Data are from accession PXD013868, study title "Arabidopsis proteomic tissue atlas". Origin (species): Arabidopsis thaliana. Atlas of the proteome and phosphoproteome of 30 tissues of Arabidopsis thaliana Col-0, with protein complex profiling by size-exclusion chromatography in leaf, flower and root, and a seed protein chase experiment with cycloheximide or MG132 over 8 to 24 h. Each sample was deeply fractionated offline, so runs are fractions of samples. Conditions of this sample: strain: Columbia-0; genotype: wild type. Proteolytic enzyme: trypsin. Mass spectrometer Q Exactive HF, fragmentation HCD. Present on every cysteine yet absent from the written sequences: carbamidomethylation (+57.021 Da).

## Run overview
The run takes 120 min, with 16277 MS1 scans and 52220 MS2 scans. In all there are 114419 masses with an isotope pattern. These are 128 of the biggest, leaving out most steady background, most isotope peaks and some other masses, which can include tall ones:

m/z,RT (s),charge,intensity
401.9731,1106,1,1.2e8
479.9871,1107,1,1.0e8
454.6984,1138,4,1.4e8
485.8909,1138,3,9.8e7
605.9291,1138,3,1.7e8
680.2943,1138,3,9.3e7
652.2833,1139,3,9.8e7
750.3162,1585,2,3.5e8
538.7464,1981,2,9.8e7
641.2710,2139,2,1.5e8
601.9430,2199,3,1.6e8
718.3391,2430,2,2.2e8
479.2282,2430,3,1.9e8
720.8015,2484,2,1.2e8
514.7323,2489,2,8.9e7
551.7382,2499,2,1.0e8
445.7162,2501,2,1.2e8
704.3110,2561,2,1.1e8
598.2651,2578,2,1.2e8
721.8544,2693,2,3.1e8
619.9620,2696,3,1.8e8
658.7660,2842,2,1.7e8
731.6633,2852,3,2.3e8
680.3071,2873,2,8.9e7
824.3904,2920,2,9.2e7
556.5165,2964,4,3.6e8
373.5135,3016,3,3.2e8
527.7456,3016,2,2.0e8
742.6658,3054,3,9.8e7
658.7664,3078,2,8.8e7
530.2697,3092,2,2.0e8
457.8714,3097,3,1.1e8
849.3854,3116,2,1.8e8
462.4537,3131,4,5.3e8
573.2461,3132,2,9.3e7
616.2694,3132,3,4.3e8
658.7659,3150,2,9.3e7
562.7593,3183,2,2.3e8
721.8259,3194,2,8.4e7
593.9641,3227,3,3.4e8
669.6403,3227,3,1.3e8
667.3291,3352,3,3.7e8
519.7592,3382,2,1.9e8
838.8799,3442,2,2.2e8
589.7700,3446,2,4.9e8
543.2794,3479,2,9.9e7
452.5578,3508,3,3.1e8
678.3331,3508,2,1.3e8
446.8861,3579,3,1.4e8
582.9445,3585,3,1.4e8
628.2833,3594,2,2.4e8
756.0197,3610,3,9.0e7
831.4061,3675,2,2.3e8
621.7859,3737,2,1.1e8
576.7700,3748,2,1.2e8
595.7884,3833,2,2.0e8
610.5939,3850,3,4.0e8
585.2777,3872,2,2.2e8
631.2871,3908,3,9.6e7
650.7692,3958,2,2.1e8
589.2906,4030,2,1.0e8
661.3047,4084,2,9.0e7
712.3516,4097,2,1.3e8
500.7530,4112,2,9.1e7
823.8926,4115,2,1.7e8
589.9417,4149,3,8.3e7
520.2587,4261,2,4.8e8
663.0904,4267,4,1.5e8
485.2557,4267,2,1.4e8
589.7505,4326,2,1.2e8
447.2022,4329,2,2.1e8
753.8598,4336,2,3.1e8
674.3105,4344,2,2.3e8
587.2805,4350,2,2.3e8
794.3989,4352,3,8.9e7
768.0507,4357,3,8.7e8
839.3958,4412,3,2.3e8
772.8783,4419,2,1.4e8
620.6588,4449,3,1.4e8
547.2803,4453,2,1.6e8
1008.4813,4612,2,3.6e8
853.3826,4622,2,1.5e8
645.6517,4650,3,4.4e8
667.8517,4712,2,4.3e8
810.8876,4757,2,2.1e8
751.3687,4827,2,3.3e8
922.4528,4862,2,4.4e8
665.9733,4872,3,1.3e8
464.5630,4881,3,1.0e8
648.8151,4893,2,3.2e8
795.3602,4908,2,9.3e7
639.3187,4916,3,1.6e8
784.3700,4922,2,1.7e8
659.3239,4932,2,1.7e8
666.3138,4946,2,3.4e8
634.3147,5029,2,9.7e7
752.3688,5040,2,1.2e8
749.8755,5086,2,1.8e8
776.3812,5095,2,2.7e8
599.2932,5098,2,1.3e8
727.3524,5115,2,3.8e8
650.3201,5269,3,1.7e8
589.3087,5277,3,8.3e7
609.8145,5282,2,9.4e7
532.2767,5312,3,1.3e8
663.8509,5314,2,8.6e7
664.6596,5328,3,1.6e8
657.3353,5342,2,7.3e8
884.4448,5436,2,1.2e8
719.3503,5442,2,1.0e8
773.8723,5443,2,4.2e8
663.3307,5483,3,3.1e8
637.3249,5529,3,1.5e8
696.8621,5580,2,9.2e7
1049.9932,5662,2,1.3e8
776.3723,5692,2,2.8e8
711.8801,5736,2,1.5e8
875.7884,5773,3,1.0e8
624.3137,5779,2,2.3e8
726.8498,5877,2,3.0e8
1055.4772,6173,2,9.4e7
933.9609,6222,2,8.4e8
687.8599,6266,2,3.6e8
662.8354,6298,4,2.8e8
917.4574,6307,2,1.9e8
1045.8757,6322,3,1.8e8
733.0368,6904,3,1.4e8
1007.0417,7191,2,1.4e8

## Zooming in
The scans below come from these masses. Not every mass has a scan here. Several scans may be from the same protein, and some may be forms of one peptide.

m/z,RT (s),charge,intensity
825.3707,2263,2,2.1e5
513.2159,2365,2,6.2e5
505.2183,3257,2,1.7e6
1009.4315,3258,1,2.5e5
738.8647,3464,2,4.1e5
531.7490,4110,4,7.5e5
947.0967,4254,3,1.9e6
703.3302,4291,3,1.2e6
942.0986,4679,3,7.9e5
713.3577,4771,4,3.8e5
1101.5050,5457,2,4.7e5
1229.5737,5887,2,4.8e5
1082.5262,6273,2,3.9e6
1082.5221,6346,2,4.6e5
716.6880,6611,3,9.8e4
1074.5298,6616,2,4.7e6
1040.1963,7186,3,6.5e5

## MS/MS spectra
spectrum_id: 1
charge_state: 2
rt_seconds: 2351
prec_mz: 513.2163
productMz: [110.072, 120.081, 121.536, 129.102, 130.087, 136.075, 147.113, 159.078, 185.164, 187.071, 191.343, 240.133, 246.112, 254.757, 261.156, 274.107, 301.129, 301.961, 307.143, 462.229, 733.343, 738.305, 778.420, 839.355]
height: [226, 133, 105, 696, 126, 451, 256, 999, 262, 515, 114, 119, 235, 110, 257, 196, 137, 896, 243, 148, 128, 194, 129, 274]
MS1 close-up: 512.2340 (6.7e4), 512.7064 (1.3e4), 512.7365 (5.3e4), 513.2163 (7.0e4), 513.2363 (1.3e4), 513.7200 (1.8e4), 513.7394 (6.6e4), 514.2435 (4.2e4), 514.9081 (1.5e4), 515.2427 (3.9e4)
Ranked matches:
- DATEM[Oxidation]WEK (confidence 99%)
Source protein: Protein CLMP1 (CLMP1, O48802)
Peak annotations: 129.102 is y1-H2O | 130.087 is y1-NH3 | 147.113 is y1 | 159.078 is a2 | 187.071 is b2 | 462.229 is y3 | 738.305 is y5 | 839.355 is y6

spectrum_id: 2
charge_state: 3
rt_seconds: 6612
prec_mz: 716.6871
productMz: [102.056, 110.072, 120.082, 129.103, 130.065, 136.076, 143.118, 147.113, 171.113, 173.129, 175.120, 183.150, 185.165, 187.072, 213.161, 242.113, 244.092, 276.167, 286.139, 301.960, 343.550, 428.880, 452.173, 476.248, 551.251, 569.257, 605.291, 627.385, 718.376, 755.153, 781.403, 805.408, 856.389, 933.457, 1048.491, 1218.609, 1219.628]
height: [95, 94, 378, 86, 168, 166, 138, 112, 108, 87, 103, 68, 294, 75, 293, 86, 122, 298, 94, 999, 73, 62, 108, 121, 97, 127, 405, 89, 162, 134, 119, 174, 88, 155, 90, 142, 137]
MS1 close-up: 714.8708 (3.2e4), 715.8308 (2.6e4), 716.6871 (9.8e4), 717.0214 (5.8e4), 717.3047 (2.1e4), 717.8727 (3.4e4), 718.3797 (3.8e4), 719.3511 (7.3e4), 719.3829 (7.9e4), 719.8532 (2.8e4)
Ranked matches:
- EADATVLVMGLDQSIEAETR (confidence 99%)
Source protein: Beta-D-xylosidase 1 (BXL1, Q9FGY1)
Peak annotations: 102.056 is a1 | 175.120 is y1 | 276.167 is y2 | 286.139 is GLD internal | 476.248 is y4 | 569.257 is b6-H2O | 605.291 is y5 | 718.376 is y6 | 781.403 is y14^2+ | 805.408 is y7 | 1048.491 is y9 | 1218.609 is y11

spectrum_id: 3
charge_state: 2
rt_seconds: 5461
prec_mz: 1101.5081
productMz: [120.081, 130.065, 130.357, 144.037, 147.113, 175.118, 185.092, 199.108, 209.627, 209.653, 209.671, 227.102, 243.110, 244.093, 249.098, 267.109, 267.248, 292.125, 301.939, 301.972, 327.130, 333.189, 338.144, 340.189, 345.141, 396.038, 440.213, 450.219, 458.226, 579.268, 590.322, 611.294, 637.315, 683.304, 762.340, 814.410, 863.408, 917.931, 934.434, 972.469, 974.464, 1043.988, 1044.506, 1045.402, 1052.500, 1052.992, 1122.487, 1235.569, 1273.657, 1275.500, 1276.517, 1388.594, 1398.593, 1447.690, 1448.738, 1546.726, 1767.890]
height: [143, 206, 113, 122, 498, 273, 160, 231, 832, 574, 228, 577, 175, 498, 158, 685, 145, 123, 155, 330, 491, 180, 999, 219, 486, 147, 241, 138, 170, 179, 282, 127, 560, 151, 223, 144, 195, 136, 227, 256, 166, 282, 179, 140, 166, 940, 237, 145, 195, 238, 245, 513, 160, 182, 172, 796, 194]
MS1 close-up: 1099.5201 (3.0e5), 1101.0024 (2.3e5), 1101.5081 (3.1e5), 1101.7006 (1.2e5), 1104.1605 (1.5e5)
Ranked matches:
- DQTLNQLLTEM[Oxidation]DGFESDTK via the M+1 peak (confidence 95%)
Source protein: Probable inactive ATP-dependent zinc metalloprotease FTSHI 3, chloroplastic (FTSHI3, Q9M895)
Peak annotations: 120.081 is F immonium | 147.113 is y1 | 244.093 is b2 | 327.130 is b3-H2O | 345.141 is b3 | 440.213 is b4-H2O | 450.219 is y4 | 458.226 is b4 | 579.268 is y5 | 683.304 is b6-NH3 | 1045.402 is y9 | 1275.500 is y11 | 1388.594 is y12

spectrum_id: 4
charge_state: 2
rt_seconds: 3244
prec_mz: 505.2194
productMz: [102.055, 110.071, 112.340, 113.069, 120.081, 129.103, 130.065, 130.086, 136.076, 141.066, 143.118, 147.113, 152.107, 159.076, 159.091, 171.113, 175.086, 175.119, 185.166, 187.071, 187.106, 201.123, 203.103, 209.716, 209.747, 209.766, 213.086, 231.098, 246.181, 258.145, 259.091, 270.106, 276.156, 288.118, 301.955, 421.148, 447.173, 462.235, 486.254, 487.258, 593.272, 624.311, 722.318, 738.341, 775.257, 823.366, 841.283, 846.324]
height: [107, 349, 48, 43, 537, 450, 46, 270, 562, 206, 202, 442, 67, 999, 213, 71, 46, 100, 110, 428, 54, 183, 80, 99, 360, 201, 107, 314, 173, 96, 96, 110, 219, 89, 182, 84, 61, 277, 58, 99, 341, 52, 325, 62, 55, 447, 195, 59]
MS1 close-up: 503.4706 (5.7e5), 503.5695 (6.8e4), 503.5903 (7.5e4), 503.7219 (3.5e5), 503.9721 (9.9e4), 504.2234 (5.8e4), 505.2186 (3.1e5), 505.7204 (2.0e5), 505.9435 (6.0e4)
Relative to scan 1, this peptide measures about 15.99 Da lighter. The peaks in common include scan 1's b2, y1 and y3. Moved by the same mass: scan 1's y5 to 722.318, y6 to 823.366.
Ranked matches:
- DATEMWEK (confidence 99%)
Source protein: Protein CLMP1 (CLMP1, O48802)
Peak annotations: 102.055 is E immonium | 129.103 is y1-H2O | 130.086 is y1-NH3 | 147.113 is y1 | 159.076 is a2 | 159.091 is W immonium | 187.071 is b2 | 203.103 is TE-CO internal | 213.086 is TE-H2O internal | 231.098 is TE internal | 258.145 is y2-H2O | 270.106 is b3-H2O | 276.156 is y2 | 288.118 is b3 | 462.235 is y3 | 593.272 is y4 | 722.318 is y5 | 823.366 is y6

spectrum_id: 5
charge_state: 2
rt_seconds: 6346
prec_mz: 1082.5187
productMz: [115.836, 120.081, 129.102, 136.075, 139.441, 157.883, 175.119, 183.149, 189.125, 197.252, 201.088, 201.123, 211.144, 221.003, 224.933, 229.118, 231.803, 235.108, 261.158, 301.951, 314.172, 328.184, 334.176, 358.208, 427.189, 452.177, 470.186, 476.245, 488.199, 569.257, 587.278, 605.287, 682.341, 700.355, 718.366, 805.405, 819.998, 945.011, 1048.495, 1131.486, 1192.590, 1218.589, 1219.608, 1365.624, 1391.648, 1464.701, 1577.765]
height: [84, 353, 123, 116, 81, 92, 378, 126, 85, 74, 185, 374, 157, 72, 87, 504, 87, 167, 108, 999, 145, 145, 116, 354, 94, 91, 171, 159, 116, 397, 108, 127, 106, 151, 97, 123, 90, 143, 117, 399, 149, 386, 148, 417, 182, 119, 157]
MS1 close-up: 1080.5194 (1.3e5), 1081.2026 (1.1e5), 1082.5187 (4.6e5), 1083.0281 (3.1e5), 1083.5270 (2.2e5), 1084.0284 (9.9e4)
Relative to scan 2, this peptide measures about 15.98 Da heavier. The peaks in common include scan 2's y1, y4, y5, y6, y7, y9 and y11.
Ranked matches:
- EADATVLVM[Oxidation]GLDQSIEAETR (confidence 90%)
Source protein: Beta-D-xylosidase 1 (BXL1, Q9FGY1)
Peak annotations: 175.119 is y1 | 201.088 is b2 | 314.172 is IEA internal | 470.186 is b5-H2O | 476.245 is y4 | 488.199 is b5 | 569.257 is b6-H2O | 587.278 is b6 | 605.287 is y5 | 682.341 is b7-H2O | 700.355 is b7 | 718.366 is y6 | 805.405 is y7 | 1048.495 is y9 | 1218.589 is y11 | 1365.624 is y12 | 1464.701 is y13 | 1577.765 is y14

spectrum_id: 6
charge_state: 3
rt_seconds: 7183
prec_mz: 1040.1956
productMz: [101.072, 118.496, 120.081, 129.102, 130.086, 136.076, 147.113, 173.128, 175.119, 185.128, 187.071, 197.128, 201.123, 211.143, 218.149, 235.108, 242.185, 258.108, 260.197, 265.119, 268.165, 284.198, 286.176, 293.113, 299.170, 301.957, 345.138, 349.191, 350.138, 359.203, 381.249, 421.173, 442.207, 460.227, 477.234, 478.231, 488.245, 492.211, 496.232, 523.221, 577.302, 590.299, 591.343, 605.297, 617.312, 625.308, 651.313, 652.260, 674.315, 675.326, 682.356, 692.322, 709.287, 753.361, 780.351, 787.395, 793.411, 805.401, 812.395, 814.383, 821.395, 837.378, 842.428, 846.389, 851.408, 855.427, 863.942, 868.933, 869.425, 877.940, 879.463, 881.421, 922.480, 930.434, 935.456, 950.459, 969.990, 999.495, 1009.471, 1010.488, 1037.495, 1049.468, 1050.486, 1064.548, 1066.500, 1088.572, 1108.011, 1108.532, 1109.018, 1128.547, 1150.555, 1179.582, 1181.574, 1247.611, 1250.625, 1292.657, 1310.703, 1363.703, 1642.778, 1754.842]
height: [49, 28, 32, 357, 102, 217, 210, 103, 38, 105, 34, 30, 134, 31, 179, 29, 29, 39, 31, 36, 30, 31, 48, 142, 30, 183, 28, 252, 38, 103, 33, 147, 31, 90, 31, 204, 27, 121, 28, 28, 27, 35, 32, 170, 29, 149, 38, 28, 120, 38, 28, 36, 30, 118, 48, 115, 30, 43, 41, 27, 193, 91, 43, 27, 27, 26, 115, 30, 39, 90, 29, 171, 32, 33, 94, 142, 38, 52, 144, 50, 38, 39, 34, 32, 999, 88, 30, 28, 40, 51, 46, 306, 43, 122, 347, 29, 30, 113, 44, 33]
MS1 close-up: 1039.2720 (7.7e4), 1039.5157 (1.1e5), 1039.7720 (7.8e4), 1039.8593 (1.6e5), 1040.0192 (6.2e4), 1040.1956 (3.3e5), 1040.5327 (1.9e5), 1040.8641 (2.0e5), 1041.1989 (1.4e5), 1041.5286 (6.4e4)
Ranked matches:
- YEQALSIKPDFYEGLLALGQQQFEMAK via the M+1 peak (confidence 99%)
Source protein: Protein CLMP1 (CLMP1, O48802)
Peak annotations: 101.072 is Q immonium | 120.081 is F immonium | 129.102 is y1-H2O | 130.086 is y1-NH3 | 136.076 is Y immonium | 147.113 is y1 | 185.128 is AL internal | 187.071 is EG internal | 201.123 is y2-NH3 | 218.149 is y2 | 242.185 is IK internal | 258.108 is EQ internal | 265.119 is a2 | 284.198 is GLL internal | 293.113 is b2 | 299.170 is LGQ internal | 349.191 is y3 | 350.138 is YEG internal | 421.173 is b3 | 442.207 is GQQQ internal | 460.227 is y4-H2O | 478.231 is y4 | 492.211 is b4 | 496.232 is y8-H2O^2+ | 523.221 is PDFY internal | 577.302 is a5 | 590.299 is y10^2+ | 605.297 is b5 | 617.312 is y11-NH3^2+ | 625.308 is y5 | 652.260 is PDFYE internal | 674.315 is b6-H2O | 682.356 is y12^2+ | 692.322 is b6 | 709.287 is PDFYEG internal | 753.361 is y6 | 787.395 is b7-H2O | 805.401 is b7 | 812.395 is b14-H2O^2+ | 821.395 is b14^2+ | 868.933 is b15-H2O^2+ | 869.425 is b15-NH3^2+ | 877.940 is b15^2+ | 881.421 is y7 | 969.990 is b17^2+ | 1009.471 is y8 | 1049.468 is y9-NH3 | 1066.500 is y9 | 1128.547 is b10-NH3 | 1179.582 is y10 | 1250.625 is y11 | 1292.657 is b11 | 1363.703 is y12 | 1754.842 is b15

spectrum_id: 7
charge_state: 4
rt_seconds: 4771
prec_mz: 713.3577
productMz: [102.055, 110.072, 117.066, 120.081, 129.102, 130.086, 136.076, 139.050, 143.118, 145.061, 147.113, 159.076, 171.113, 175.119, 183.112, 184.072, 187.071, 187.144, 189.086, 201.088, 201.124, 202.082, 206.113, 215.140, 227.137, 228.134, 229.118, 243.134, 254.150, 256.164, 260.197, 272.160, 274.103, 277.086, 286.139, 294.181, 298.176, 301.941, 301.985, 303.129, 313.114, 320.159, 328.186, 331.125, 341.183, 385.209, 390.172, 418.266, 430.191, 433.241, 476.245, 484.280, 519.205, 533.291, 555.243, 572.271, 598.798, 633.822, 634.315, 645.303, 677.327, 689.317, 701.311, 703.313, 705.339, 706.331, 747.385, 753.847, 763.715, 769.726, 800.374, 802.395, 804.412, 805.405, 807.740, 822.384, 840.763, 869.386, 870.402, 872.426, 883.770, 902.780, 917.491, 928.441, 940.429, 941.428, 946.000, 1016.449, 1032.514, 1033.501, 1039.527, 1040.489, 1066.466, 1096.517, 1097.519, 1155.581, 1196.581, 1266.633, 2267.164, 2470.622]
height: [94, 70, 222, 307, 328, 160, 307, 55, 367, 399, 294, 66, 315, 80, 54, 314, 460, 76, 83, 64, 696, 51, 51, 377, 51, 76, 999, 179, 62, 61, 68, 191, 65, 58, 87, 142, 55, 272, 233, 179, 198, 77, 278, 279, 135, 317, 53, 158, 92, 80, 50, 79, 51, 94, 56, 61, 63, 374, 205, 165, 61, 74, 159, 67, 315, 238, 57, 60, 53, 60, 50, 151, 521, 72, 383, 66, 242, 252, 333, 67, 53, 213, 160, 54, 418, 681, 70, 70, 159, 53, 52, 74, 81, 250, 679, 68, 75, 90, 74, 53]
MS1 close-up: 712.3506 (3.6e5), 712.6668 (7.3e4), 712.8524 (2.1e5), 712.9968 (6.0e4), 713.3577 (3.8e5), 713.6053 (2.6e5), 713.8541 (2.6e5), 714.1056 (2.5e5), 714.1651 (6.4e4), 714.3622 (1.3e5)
Ranked matches:
- GSGEVDETGKFHLNIPHDIVGDDGTLK (confidence 90%)
Source protein: Proline-rich protein 2 (PRP2, Q9SKP9)
Peak annotations: 102.055 is E immonium | 110.072 is H immonium | 117.066 is a2 | 120.081 is F immonium | 129.102 is y1-H2O | 130.086 is y1-NH3 | 145.061 is b2 | 147.113 is y1 | 184.072 is b3-H2O | 201.124 is y4-NH3^2+ | 202.082 is b3 | 254.150 is GTL-H2O internal | 260.197 is y2 | 272.160 is GTL internal | 274.103 is SGE internal | 286.139 is GEV internal | 303.129 is a4 | 313.114 is b4-H2O | 328.186 is DIV internal | 331.125 is b4 | 385.209 is DIVG internal | 418.266 is y4 | 430.191 is b5 | 533.291 is y5 | 633.822 is y12^2+ | 645.303 is b18^3+ | 705.339 is y7 | 747.385 is y14^2+ | 804.412 is y8 | 807.740 is y22^3+ | 840.763 is y23^3+ | 883.770 is y24^3+ | 902.780 is y25^3+ | 917.491 is y9 | 946.000 is y17^2+ | 1032.514 is y10 | 1266.633 is y12

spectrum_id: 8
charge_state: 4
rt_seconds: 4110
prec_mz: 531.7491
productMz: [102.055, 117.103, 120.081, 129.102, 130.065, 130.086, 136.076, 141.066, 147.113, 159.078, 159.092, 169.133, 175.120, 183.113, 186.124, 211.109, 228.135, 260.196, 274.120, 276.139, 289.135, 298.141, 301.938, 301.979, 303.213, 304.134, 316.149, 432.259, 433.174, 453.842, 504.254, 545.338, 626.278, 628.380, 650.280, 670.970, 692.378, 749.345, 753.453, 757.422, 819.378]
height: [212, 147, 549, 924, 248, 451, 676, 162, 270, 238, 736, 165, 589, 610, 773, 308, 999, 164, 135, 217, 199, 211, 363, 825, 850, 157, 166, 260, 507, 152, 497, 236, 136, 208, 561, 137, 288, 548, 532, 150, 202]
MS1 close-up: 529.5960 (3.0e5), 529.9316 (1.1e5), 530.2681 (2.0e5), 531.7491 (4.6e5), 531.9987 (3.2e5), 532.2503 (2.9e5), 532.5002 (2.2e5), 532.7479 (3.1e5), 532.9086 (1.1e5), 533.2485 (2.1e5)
Ranked matches:
- LNVCKEEEDWEM[Oxidation]IEKR (confidence 99%)
Source protein: Probable NADH dehydrogenase [ubiquinone] 1 alpha subcomplex subunit 5, mitochondrial (At5g52840, Q9FLX7)
Peak annotations: 102.055 is E immonium | 159.092 is W immonium | 175.120 is y1 | 211.109 is b2-NH3 | 228.135 is b2 | 303.213 is y2 | 432.259 is y3 | 504.254 is y7^2+ | 545.338 is y4 | 628.380 is y5-CH4SO | 670.970 is y15^3+ | 692.378 is y5 | 757.422 is y6-CH4SO | 819.378 is y12^2+

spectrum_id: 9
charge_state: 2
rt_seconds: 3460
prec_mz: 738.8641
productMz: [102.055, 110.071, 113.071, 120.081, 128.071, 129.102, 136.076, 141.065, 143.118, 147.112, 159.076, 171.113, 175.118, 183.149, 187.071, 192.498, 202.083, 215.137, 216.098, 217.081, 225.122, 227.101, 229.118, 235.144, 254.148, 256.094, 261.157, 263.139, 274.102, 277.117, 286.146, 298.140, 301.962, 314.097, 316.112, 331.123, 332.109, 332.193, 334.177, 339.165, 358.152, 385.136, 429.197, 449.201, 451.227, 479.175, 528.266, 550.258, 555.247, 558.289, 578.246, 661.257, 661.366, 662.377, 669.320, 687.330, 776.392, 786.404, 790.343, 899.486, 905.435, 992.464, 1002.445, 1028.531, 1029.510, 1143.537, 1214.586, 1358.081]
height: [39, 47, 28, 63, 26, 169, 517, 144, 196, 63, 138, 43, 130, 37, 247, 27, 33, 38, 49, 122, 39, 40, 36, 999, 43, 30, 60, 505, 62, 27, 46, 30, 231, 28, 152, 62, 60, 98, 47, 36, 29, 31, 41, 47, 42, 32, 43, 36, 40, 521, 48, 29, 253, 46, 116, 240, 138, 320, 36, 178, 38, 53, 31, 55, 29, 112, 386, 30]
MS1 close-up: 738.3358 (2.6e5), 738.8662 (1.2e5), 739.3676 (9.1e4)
Ranked matches:
- YVADEIVEPEANK (confidence 99%)
Source protein: At1g13730 (At1g13730, Q9LMX6)
Peak annotations: 102.055 is E immonium | 129.102 is y1-H2O | 136.076 is Y immonium | 143.118 is VA-CO internal | 147.112 is y1 | 159.076 is AD-CO internal | 171.113 is VA internal | 187.071 is AD internal | 227.101 is EP internal | 229.118 is VE internal | 235.144 is a2 | 261.157 is y2 | 263.139 is b2 | 298.140 is PEA internal | 316.112 is ADE internal | 332.193 is y3 | 334.177 is b3 | 429.197 is ADEI internal | 449.201 is b4 | 558.289 is y5 | 578.246 is b5 | 669.320 is y6-H2O | 687.330 is y6 | 786.404 is y7 | 899.486 is y8 | 1028.531 is y9 | 1143.537 is y10 | 1214.586 is y11

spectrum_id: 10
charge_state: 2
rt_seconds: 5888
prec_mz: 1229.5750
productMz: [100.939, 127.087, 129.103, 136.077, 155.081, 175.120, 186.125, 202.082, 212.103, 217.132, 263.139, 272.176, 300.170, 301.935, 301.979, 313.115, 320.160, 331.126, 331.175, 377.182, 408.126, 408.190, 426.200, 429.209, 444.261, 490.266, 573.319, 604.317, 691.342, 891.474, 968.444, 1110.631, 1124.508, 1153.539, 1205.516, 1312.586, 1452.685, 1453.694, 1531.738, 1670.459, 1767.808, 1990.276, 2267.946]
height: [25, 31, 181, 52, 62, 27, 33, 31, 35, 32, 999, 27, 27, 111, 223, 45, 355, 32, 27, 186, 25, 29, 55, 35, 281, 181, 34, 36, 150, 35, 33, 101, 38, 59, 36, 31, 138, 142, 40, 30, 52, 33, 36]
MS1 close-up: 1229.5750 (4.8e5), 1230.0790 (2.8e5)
Ranked matches:
- ENSLKPEDYEGGTFTVSNLGGPF (confidence 90%)
Source protein: Dihydrolipoyllysine-residue acetyltransferase component 2 of pyruvate dehydrogenase complex, mitochondrial (At3g13930, Q8RWN9) (or a close relative)
Peak annotations: 127.087 is GP-CO internal | 136.077 is Y immonium | 155.081 is GP internal | 202.082 is NS internal | 212.103 is GGP internal | 263.139 is y2 | 313.115 is b3-H2O | 320.160 is y3 | 331.126 is b3 | 377.182 is y4 | 426.200 is b4-H2O | 490.266 is y5 | 604.317 is y6 | 691.342 is y7 | 1767.808 is b16

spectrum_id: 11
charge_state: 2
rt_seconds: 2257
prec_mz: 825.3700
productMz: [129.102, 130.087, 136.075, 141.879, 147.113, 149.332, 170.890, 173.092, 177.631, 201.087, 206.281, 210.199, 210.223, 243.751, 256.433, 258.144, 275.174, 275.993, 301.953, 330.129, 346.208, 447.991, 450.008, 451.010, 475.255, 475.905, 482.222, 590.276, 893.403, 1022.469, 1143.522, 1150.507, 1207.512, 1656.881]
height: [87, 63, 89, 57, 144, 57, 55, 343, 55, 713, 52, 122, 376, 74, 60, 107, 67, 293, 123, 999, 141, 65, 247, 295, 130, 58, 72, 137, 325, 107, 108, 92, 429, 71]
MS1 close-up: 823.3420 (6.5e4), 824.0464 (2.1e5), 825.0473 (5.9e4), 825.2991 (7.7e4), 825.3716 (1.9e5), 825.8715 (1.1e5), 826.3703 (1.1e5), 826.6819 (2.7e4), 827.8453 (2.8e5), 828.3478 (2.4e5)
Ranked matches:
- AEELGEQGM[Oxidation]VDEAQK (confidence 99%)
Source protein: hypothetical protein (AT9943_LOCUS19392, A0A7G2FBI3)
Peak annotations: 129.102 is y1-H2O | 130.087 is y1-NH3 | 147.113 is y1 | 173.092 is a2 | 201.087 is b2 | 258.144 is y2-NH3 | 275.174 is y2 | 330.129 is b3 | 346.208 is y3 | 475.255 is y4 | 482.222 is b5-H2O | 590.276 is y5 | 893.403 is y8 | 1143.522 is y11-CH4SO | 1150.507 is y10

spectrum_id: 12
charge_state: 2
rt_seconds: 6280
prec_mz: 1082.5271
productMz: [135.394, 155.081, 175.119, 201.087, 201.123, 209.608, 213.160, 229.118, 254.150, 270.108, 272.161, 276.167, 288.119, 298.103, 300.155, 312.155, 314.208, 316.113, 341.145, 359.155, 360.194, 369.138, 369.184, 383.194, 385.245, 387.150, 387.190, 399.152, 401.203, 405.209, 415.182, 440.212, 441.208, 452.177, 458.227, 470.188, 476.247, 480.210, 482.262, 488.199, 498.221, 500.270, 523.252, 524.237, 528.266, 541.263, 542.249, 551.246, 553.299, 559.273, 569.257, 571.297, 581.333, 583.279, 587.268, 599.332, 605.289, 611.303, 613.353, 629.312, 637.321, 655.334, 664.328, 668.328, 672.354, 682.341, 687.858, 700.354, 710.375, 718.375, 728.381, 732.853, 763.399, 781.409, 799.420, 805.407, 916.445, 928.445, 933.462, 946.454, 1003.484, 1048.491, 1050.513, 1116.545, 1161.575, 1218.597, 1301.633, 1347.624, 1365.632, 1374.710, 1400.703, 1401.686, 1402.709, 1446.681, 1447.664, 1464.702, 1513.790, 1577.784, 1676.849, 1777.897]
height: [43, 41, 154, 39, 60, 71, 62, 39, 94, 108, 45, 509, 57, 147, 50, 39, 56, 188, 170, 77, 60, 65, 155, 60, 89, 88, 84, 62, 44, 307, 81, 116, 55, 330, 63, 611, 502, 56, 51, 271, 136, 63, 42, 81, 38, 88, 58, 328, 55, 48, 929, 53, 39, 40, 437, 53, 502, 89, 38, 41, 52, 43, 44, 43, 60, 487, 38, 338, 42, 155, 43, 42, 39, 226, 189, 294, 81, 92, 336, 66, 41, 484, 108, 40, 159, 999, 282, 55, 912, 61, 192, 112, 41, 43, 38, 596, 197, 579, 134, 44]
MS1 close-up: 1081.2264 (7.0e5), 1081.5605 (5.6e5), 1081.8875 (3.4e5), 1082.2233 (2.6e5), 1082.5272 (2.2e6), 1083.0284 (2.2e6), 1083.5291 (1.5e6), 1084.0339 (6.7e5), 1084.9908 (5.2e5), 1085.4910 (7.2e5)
The same precursor as scan 5. The peaks in common include that scan's y5, y6, y7, y9, y11, y12, y13 and y14.
Ranked matches:
- EADATVLVM[Oxidation]GLDQSIEAETR (confidence 99%)
Source protein: Beta-D-xylosidase 1 (BXL1, Q9FGY1)
Peak annotations: 175.119 is y1 | 201.087 is b2 | 201.123 is TV internal | 213.160 is VL internal | 229.118 is LD internal | 254.150 is ATV-H2O internal | 272.161 is ATV internal | 276.167 is y2 | 288.119 is a3 | 298.103 is b3-H2O | 314.208 is TVL internal | 316.113 is b3 | 359.155 is a4 | 360.194 is LVM[Oxidation] internal | 369.138 is b4-H2O | 385.245 is ATVL internal | 387.150 is b4 | 387.190 is DATV internal | 401.203 is SIEA internal | 405.209 is y3 | 458.227 is QSIE internal | 470.188 is b5-H2O | 476.247 is y4 | 488.199 is b5 | 559.273 is a6 | 569.257 is b6-H2O | 587.268 is b6 | 605.289 is y5 | 672.354 is a7 | 682.341 is b7-H2O | 700.354 is b7 | 718.375 is y6 | 732.853 is y13^2+ | 781.409 is b8-H2O | 799.420 is b8 | 805.407 is y7 | 916.445 is y8-NH3 | 928.445 is b9-H2O | 933.462 is y8 | 946.454 is b9 | 1003.484 is b10 | 1048.491 is y9 | 1161.575 is y10 | 1218.597 is y11 | 1301.633 is y12-CH4SO | 1347.624 is y12-H2O | 1365.632 is y12 | 1400.703 is y13-CH4SO | 1446.681 is b14 | 1447.664 is y13-NH3 | 1464.702 is y13 | 1513.790 is y14-CH4SO | 1577.784 is y14 | 1676.849 is y15 | 1777.897 is y16

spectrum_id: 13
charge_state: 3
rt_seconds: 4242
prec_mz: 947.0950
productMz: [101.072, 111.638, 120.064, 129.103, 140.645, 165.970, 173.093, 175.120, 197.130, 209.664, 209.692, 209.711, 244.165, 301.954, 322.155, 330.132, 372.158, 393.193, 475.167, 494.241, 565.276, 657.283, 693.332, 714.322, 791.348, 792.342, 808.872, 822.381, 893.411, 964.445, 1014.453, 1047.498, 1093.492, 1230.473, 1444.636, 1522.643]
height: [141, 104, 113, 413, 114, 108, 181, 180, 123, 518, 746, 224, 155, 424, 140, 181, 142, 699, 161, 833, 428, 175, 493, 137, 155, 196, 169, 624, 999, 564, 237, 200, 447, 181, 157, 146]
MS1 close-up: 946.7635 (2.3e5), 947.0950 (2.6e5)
Ranked matches:
- KQGGDGNEEVSETITAEEAAEQATAM[Oxidation]R via the M+1 peak (confidence 99%)
Source protein: Protein CLMP1 (CLMP1, O48802)
Peak annotations: 101.072 is Q immonium | 173.093 is TA internal | 175.120 is y1 | 322.155 is y2 | 330.132 is AEE internal | 393.193 is y3 | 494.241 is y4 | 565.276 is y5 | 657.283 is b7 | 693.332 is y6 | 714.322 is b14-NH3^2+ | 808.872 is b16^2+ | 822.381 is y7 | 893.411 is y8 | 964.445 is y9 | 1014.453 is b10 | 1093.492 is y10 | 1444.636 is b14

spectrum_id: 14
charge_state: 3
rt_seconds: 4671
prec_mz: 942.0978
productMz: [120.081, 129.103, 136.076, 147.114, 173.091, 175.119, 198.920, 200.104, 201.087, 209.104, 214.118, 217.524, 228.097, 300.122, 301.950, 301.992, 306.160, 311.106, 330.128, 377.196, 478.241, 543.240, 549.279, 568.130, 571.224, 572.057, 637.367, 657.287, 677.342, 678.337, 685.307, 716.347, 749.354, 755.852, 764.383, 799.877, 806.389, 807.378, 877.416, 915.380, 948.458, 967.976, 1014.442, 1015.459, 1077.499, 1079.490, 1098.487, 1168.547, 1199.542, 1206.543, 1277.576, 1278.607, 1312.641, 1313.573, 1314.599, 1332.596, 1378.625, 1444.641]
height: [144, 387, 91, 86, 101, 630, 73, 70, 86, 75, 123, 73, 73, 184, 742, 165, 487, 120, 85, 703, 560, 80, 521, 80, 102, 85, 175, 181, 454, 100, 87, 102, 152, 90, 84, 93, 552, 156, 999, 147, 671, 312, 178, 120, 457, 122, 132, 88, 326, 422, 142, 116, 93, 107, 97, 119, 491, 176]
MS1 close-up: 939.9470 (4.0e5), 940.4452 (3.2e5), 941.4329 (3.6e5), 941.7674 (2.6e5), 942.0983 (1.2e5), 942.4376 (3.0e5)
Ranked matches:
- KQGGDGNEEVSETITAEEAAEQATAMR via the M+2 peak (confidence 99%)
Source protein: Protein CLMP1 (CLMP1, O48802)
Peak annotations: 120.081 is b2-H2O^2+ | 173.091 is TA internal | 175.119 is y1 | 200.104 is QA internal | 201.087 is AE internal | 306.160 is y2 | 330.128 is AEE internal | 377.196 is y3 | 478.241 is y4 | 549.279 is y5 | 657.287 is b7 | 677.342 is y6 | 799.877 is b16-H2O^2+ | 806.389 is y7 | 877.416 is y8 | 915.380 is b9 | 948.458 is y9 | 1014.442 is b10 | 1077.499 is y10 | 1206.543 is y11 | 1277.576 is y12 | 1313.573 is b13-H2O | 1378.625 is y13 | 1444.641 is b14

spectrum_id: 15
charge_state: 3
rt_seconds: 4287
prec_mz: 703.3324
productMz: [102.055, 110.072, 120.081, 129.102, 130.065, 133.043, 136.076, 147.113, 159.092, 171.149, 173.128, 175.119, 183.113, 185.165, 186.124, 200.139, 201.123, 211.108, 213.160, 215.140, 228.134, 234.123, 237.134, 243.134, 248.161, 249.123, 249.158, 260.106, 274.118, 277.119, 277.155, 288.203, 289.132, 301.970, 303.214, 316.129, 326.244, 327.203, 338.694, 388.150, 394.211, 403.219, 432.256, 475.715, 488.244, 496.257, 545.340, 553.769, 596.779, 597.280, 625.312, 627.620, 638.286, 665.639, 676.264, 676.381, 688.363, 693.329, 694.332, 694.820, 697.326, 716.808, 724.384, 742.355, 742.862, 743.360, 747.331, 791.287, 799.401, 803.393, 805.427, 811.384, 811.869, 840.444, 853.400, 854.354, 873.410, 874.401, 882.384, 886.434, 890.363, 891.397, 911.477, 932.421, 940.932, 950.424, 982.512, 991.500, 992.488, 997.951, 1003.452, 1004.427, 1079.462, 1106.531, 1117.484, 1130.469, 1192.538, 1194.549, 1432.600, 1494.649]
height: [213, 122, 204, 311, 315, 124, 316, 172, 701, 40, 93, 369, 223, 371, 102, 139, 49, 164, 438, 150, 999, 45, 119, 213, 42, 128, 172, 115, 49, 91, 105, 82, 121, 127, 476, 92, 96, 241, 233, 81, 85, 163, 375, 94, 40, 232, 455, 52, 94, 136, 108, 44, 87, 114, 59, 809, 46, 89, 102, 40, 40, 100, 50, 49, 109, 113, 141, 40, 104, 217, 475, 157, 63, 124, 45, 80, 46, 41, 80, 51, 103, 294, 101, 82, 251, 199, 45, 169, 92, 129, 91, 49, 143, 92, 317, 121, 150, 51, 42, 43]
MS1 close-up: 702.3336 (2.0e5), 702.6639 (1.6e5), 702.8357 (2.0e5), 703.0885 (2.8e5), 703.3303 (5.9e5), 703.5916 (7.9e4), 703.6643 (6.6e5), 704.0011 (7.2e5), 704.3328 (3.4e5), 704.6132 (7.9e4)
Relative to scan 8, this peptide measures about 15.99 Da lighter. Recurring here: that scan's b2, y1, y2, y3 and y4. Shifted by that mass, divided by the ion's charge: that scan's y5 to 676.381, y7^2+ to 496.257, y12^2+ to 811.384, y15^3+ to 665.639.
Ranked matches:
- LNVCKEEEDWEMIEKR (confidence 99%)
Source protein: Probable NADH dehydrogenase [ubiquinone] 1 alpha subcomplex subunit 5, mitochondrial (At5g52840, Q9FLX7)
Peak annotations: 102.055 is E immonium | 133.043 is C(cam) immonium | 159.092 is W immonium | 175.119 is y1 | 200.139 is a2 | 211.108 is b2-NH3 | 215.140 is IE-CO internal | 228.134 is b2 | 243.134 is IE internal | 260.106 is VC internal | 289.132 is CK internal | 303.214 is y2 | 316.129 is WE internal | 327.203 is b3 | 338.694 is y5^2+ | 394.211 is y6-H2O^2+ | 403.219 is y6^2+ | 432.256 is y3 | 496.257 is y7^2+ | 545.340 is y4 | 553.769 is y8^2+ | 627.620 is y14^3+ | 665.639 is y15^3+ | 676.381 is y5 | 697.326 is precursor-H2O^3+ | 716.808 is b11^2+ | 747.331 is y11^2+ | 805.427 is y6 | 811.384 is y12^2+ | 873.410 is b7 | 882.384 is y13-H2O^2+ | 891.397 is y13^2+ | 932.421 is y14-NH3^2+ | 940.932 is y14^2+ | 991.500 is y7 | 997.951 is y15^2+ | 1106.531 is y8 | 1117.484 is b9 | 1432.600 is b11

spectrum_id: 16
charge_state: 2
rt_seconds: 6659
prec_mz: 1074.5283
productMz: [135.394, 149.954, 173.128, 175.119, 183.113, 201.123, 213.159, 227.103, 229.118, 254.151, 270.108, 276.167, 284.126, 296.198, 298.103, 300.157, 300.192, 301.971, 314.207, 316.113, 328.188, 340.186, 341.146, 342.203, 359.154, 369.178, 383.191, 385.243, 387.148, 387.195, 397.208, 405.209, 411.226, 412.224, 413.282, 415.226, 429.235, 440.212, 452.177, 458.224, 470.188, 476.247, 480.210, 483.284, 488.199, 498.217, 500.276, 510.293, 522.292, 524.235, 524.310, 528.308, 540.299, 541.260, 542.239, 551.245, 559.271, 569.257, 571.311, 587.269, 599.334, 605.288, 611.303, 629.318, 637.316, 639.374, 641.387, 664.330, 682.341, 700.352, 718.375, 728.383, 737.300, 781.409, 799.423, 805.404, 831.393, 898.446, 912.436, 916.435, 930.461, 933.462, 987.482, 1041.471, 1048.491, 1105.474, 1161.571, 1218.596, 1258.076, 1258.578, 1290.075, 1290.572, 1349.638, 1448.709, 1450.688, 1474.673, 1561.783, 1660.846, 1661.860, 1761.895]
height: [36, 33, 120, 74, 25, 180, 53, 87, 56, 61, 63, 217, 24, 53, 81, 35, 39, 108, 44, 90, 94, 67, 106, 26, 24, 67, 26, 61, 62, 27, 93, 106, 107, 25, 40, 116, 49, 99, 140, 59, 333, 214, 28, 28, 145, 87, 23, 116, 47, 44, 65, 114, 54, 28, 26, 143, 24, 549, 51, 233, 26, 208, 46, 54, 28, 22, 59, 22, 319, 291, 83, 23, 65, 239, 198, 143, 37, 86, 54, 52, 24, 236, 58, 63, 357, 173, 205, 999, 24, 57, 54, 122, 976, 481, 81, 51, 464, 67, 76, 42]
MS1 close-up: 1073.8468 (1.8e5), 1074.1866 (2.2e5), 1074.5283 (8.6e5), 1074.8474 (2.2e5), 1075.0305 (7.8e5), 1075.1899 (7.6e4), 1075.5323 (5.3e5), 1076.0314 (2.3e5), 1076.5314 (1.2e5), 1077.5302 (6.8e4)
The same neutral mass as scan 2, in a different charge state. The peaks in common include that scan's y1, y2, y4, y5, y6, y7, y9 and y11.
Ranked matches:
- EADATVLVMGLDQSIEAETR (confidence 99%)
Source protein: Beta-D-xylosidase 1 (BXL1, Q9FGY1)
Peak annotations: 173.128 is TV-CO internal | 175.119 is y1 | 183.113 is TV-H2O internal | 201.123 is TV internal | 213.159 is VL internal | 229.118 is LD internal | 276.167 is y2 | 296.198 is TVL-H2O internal | 298.103 is b3-H2O | 314.207 is TVL internal | 316.113 is b3 | 359.154 is a4 | 385.243 is ATVL internal | 387.148 is b4 | 387.195 is y3-H2O | 405.209 is y3 | 458.224 is QSIE internal | 470.188 is b5-H2O | 476.247 is y4 | 488.199 is b5 | 559.271 is a6 | 569.257 is b6-H2O | 587.269 is b6 | 605.288 is y5 | 682.341 is b7-H2O | 700.352 is b7 | 718.375 is y6 | 799.423 is b8 | 805.404 is y7 | 916.435 is y8-NH3 | 930.461 is b9 | 933.462 is y8 | 987.482 is b10 | 1048.491 is y9 | 1161.571 is y10 | 1218.596 is y11 | 1349.638 is y12 | 1448.709 is y13 | 1561.783 is y14 | 1660.846 is y15 | 1661.860 is y15 iso1 | 1761.895 is y16

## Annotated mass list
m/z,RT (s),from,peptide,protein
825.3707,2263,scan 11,AEELGEQGM[Oxidation]VDEAQK,hypothetical protein (A0A7G2FBI3)
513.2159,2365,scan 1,DATEM[Oxidation]WEK,CLMP1
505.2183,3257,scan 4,DATEMWEK,CLMP1
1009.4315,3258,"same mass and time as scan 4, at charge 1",DATEMWEK,CLMP1
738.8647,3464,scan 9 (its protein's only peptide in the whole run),YVADEIVEPEANK,At1g13730 (Q9LMX6) (rests on one peptide)
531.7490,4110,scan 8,LNVCKEEEDWEM[Oxidation]IEKR,At5g52840
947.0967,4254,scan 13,KQGGDGNEEVSETITAEEAAEQATAM[Oxidation]R via the M+1 peak,CLMP1
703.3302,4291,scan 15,LNVCKEEEDWEMIEKR,At5g52840
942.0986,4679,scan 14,KQGGDGNEEVSETITAEEAAEQATAMR via the M+2 peak,CLMP1
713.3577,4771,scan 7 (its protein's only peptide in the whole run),GSGEVDETGKFHLNIPHDIVGDDGTLK,PRP2 (rests on one peptide)
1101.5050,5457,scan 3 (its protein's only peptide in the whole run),DQTLNQLLTEM[Oxidation]DGFESDTK via the M+1 peak,FTSHI3 (rests on one peptide)
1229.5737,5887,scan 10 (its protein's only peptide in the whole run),ENSLKPEDYEGGTFTVSNLGGPF,At3g13930 (or a close relative) (rests on one peptide)
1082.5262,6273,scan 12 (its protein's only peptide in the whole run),EADATVLVM[Oxidation]GLDQSIEAETR,BXL1 (rests on one peptide)
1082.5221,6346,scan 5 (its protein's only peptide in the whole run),EADATVLVM[Oxidation]GLDQSIEAETR,BXL1 (rests on one peptide)
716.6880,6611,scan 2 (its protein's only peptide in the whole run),EADATVLVMGLDQSIEAETR,BXL1 (rests on one peptide)
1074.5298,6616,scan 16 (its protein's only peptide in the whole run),EADATVLVMGLDQSIEAETR,BXL1 (rests on one peptide)
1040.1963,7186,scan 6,YEQALSIKPDFYEGLLALGQQQFEMAK via the M+1 peak,CLMP1

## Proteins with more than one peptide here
- Scans 1, 4, 6, 13 and 14: 3 peptides of Protein CLMP1 (CLMP1, O48802). These scans cover residues 560-586, 620-627 and 653-679 of its 751 residues.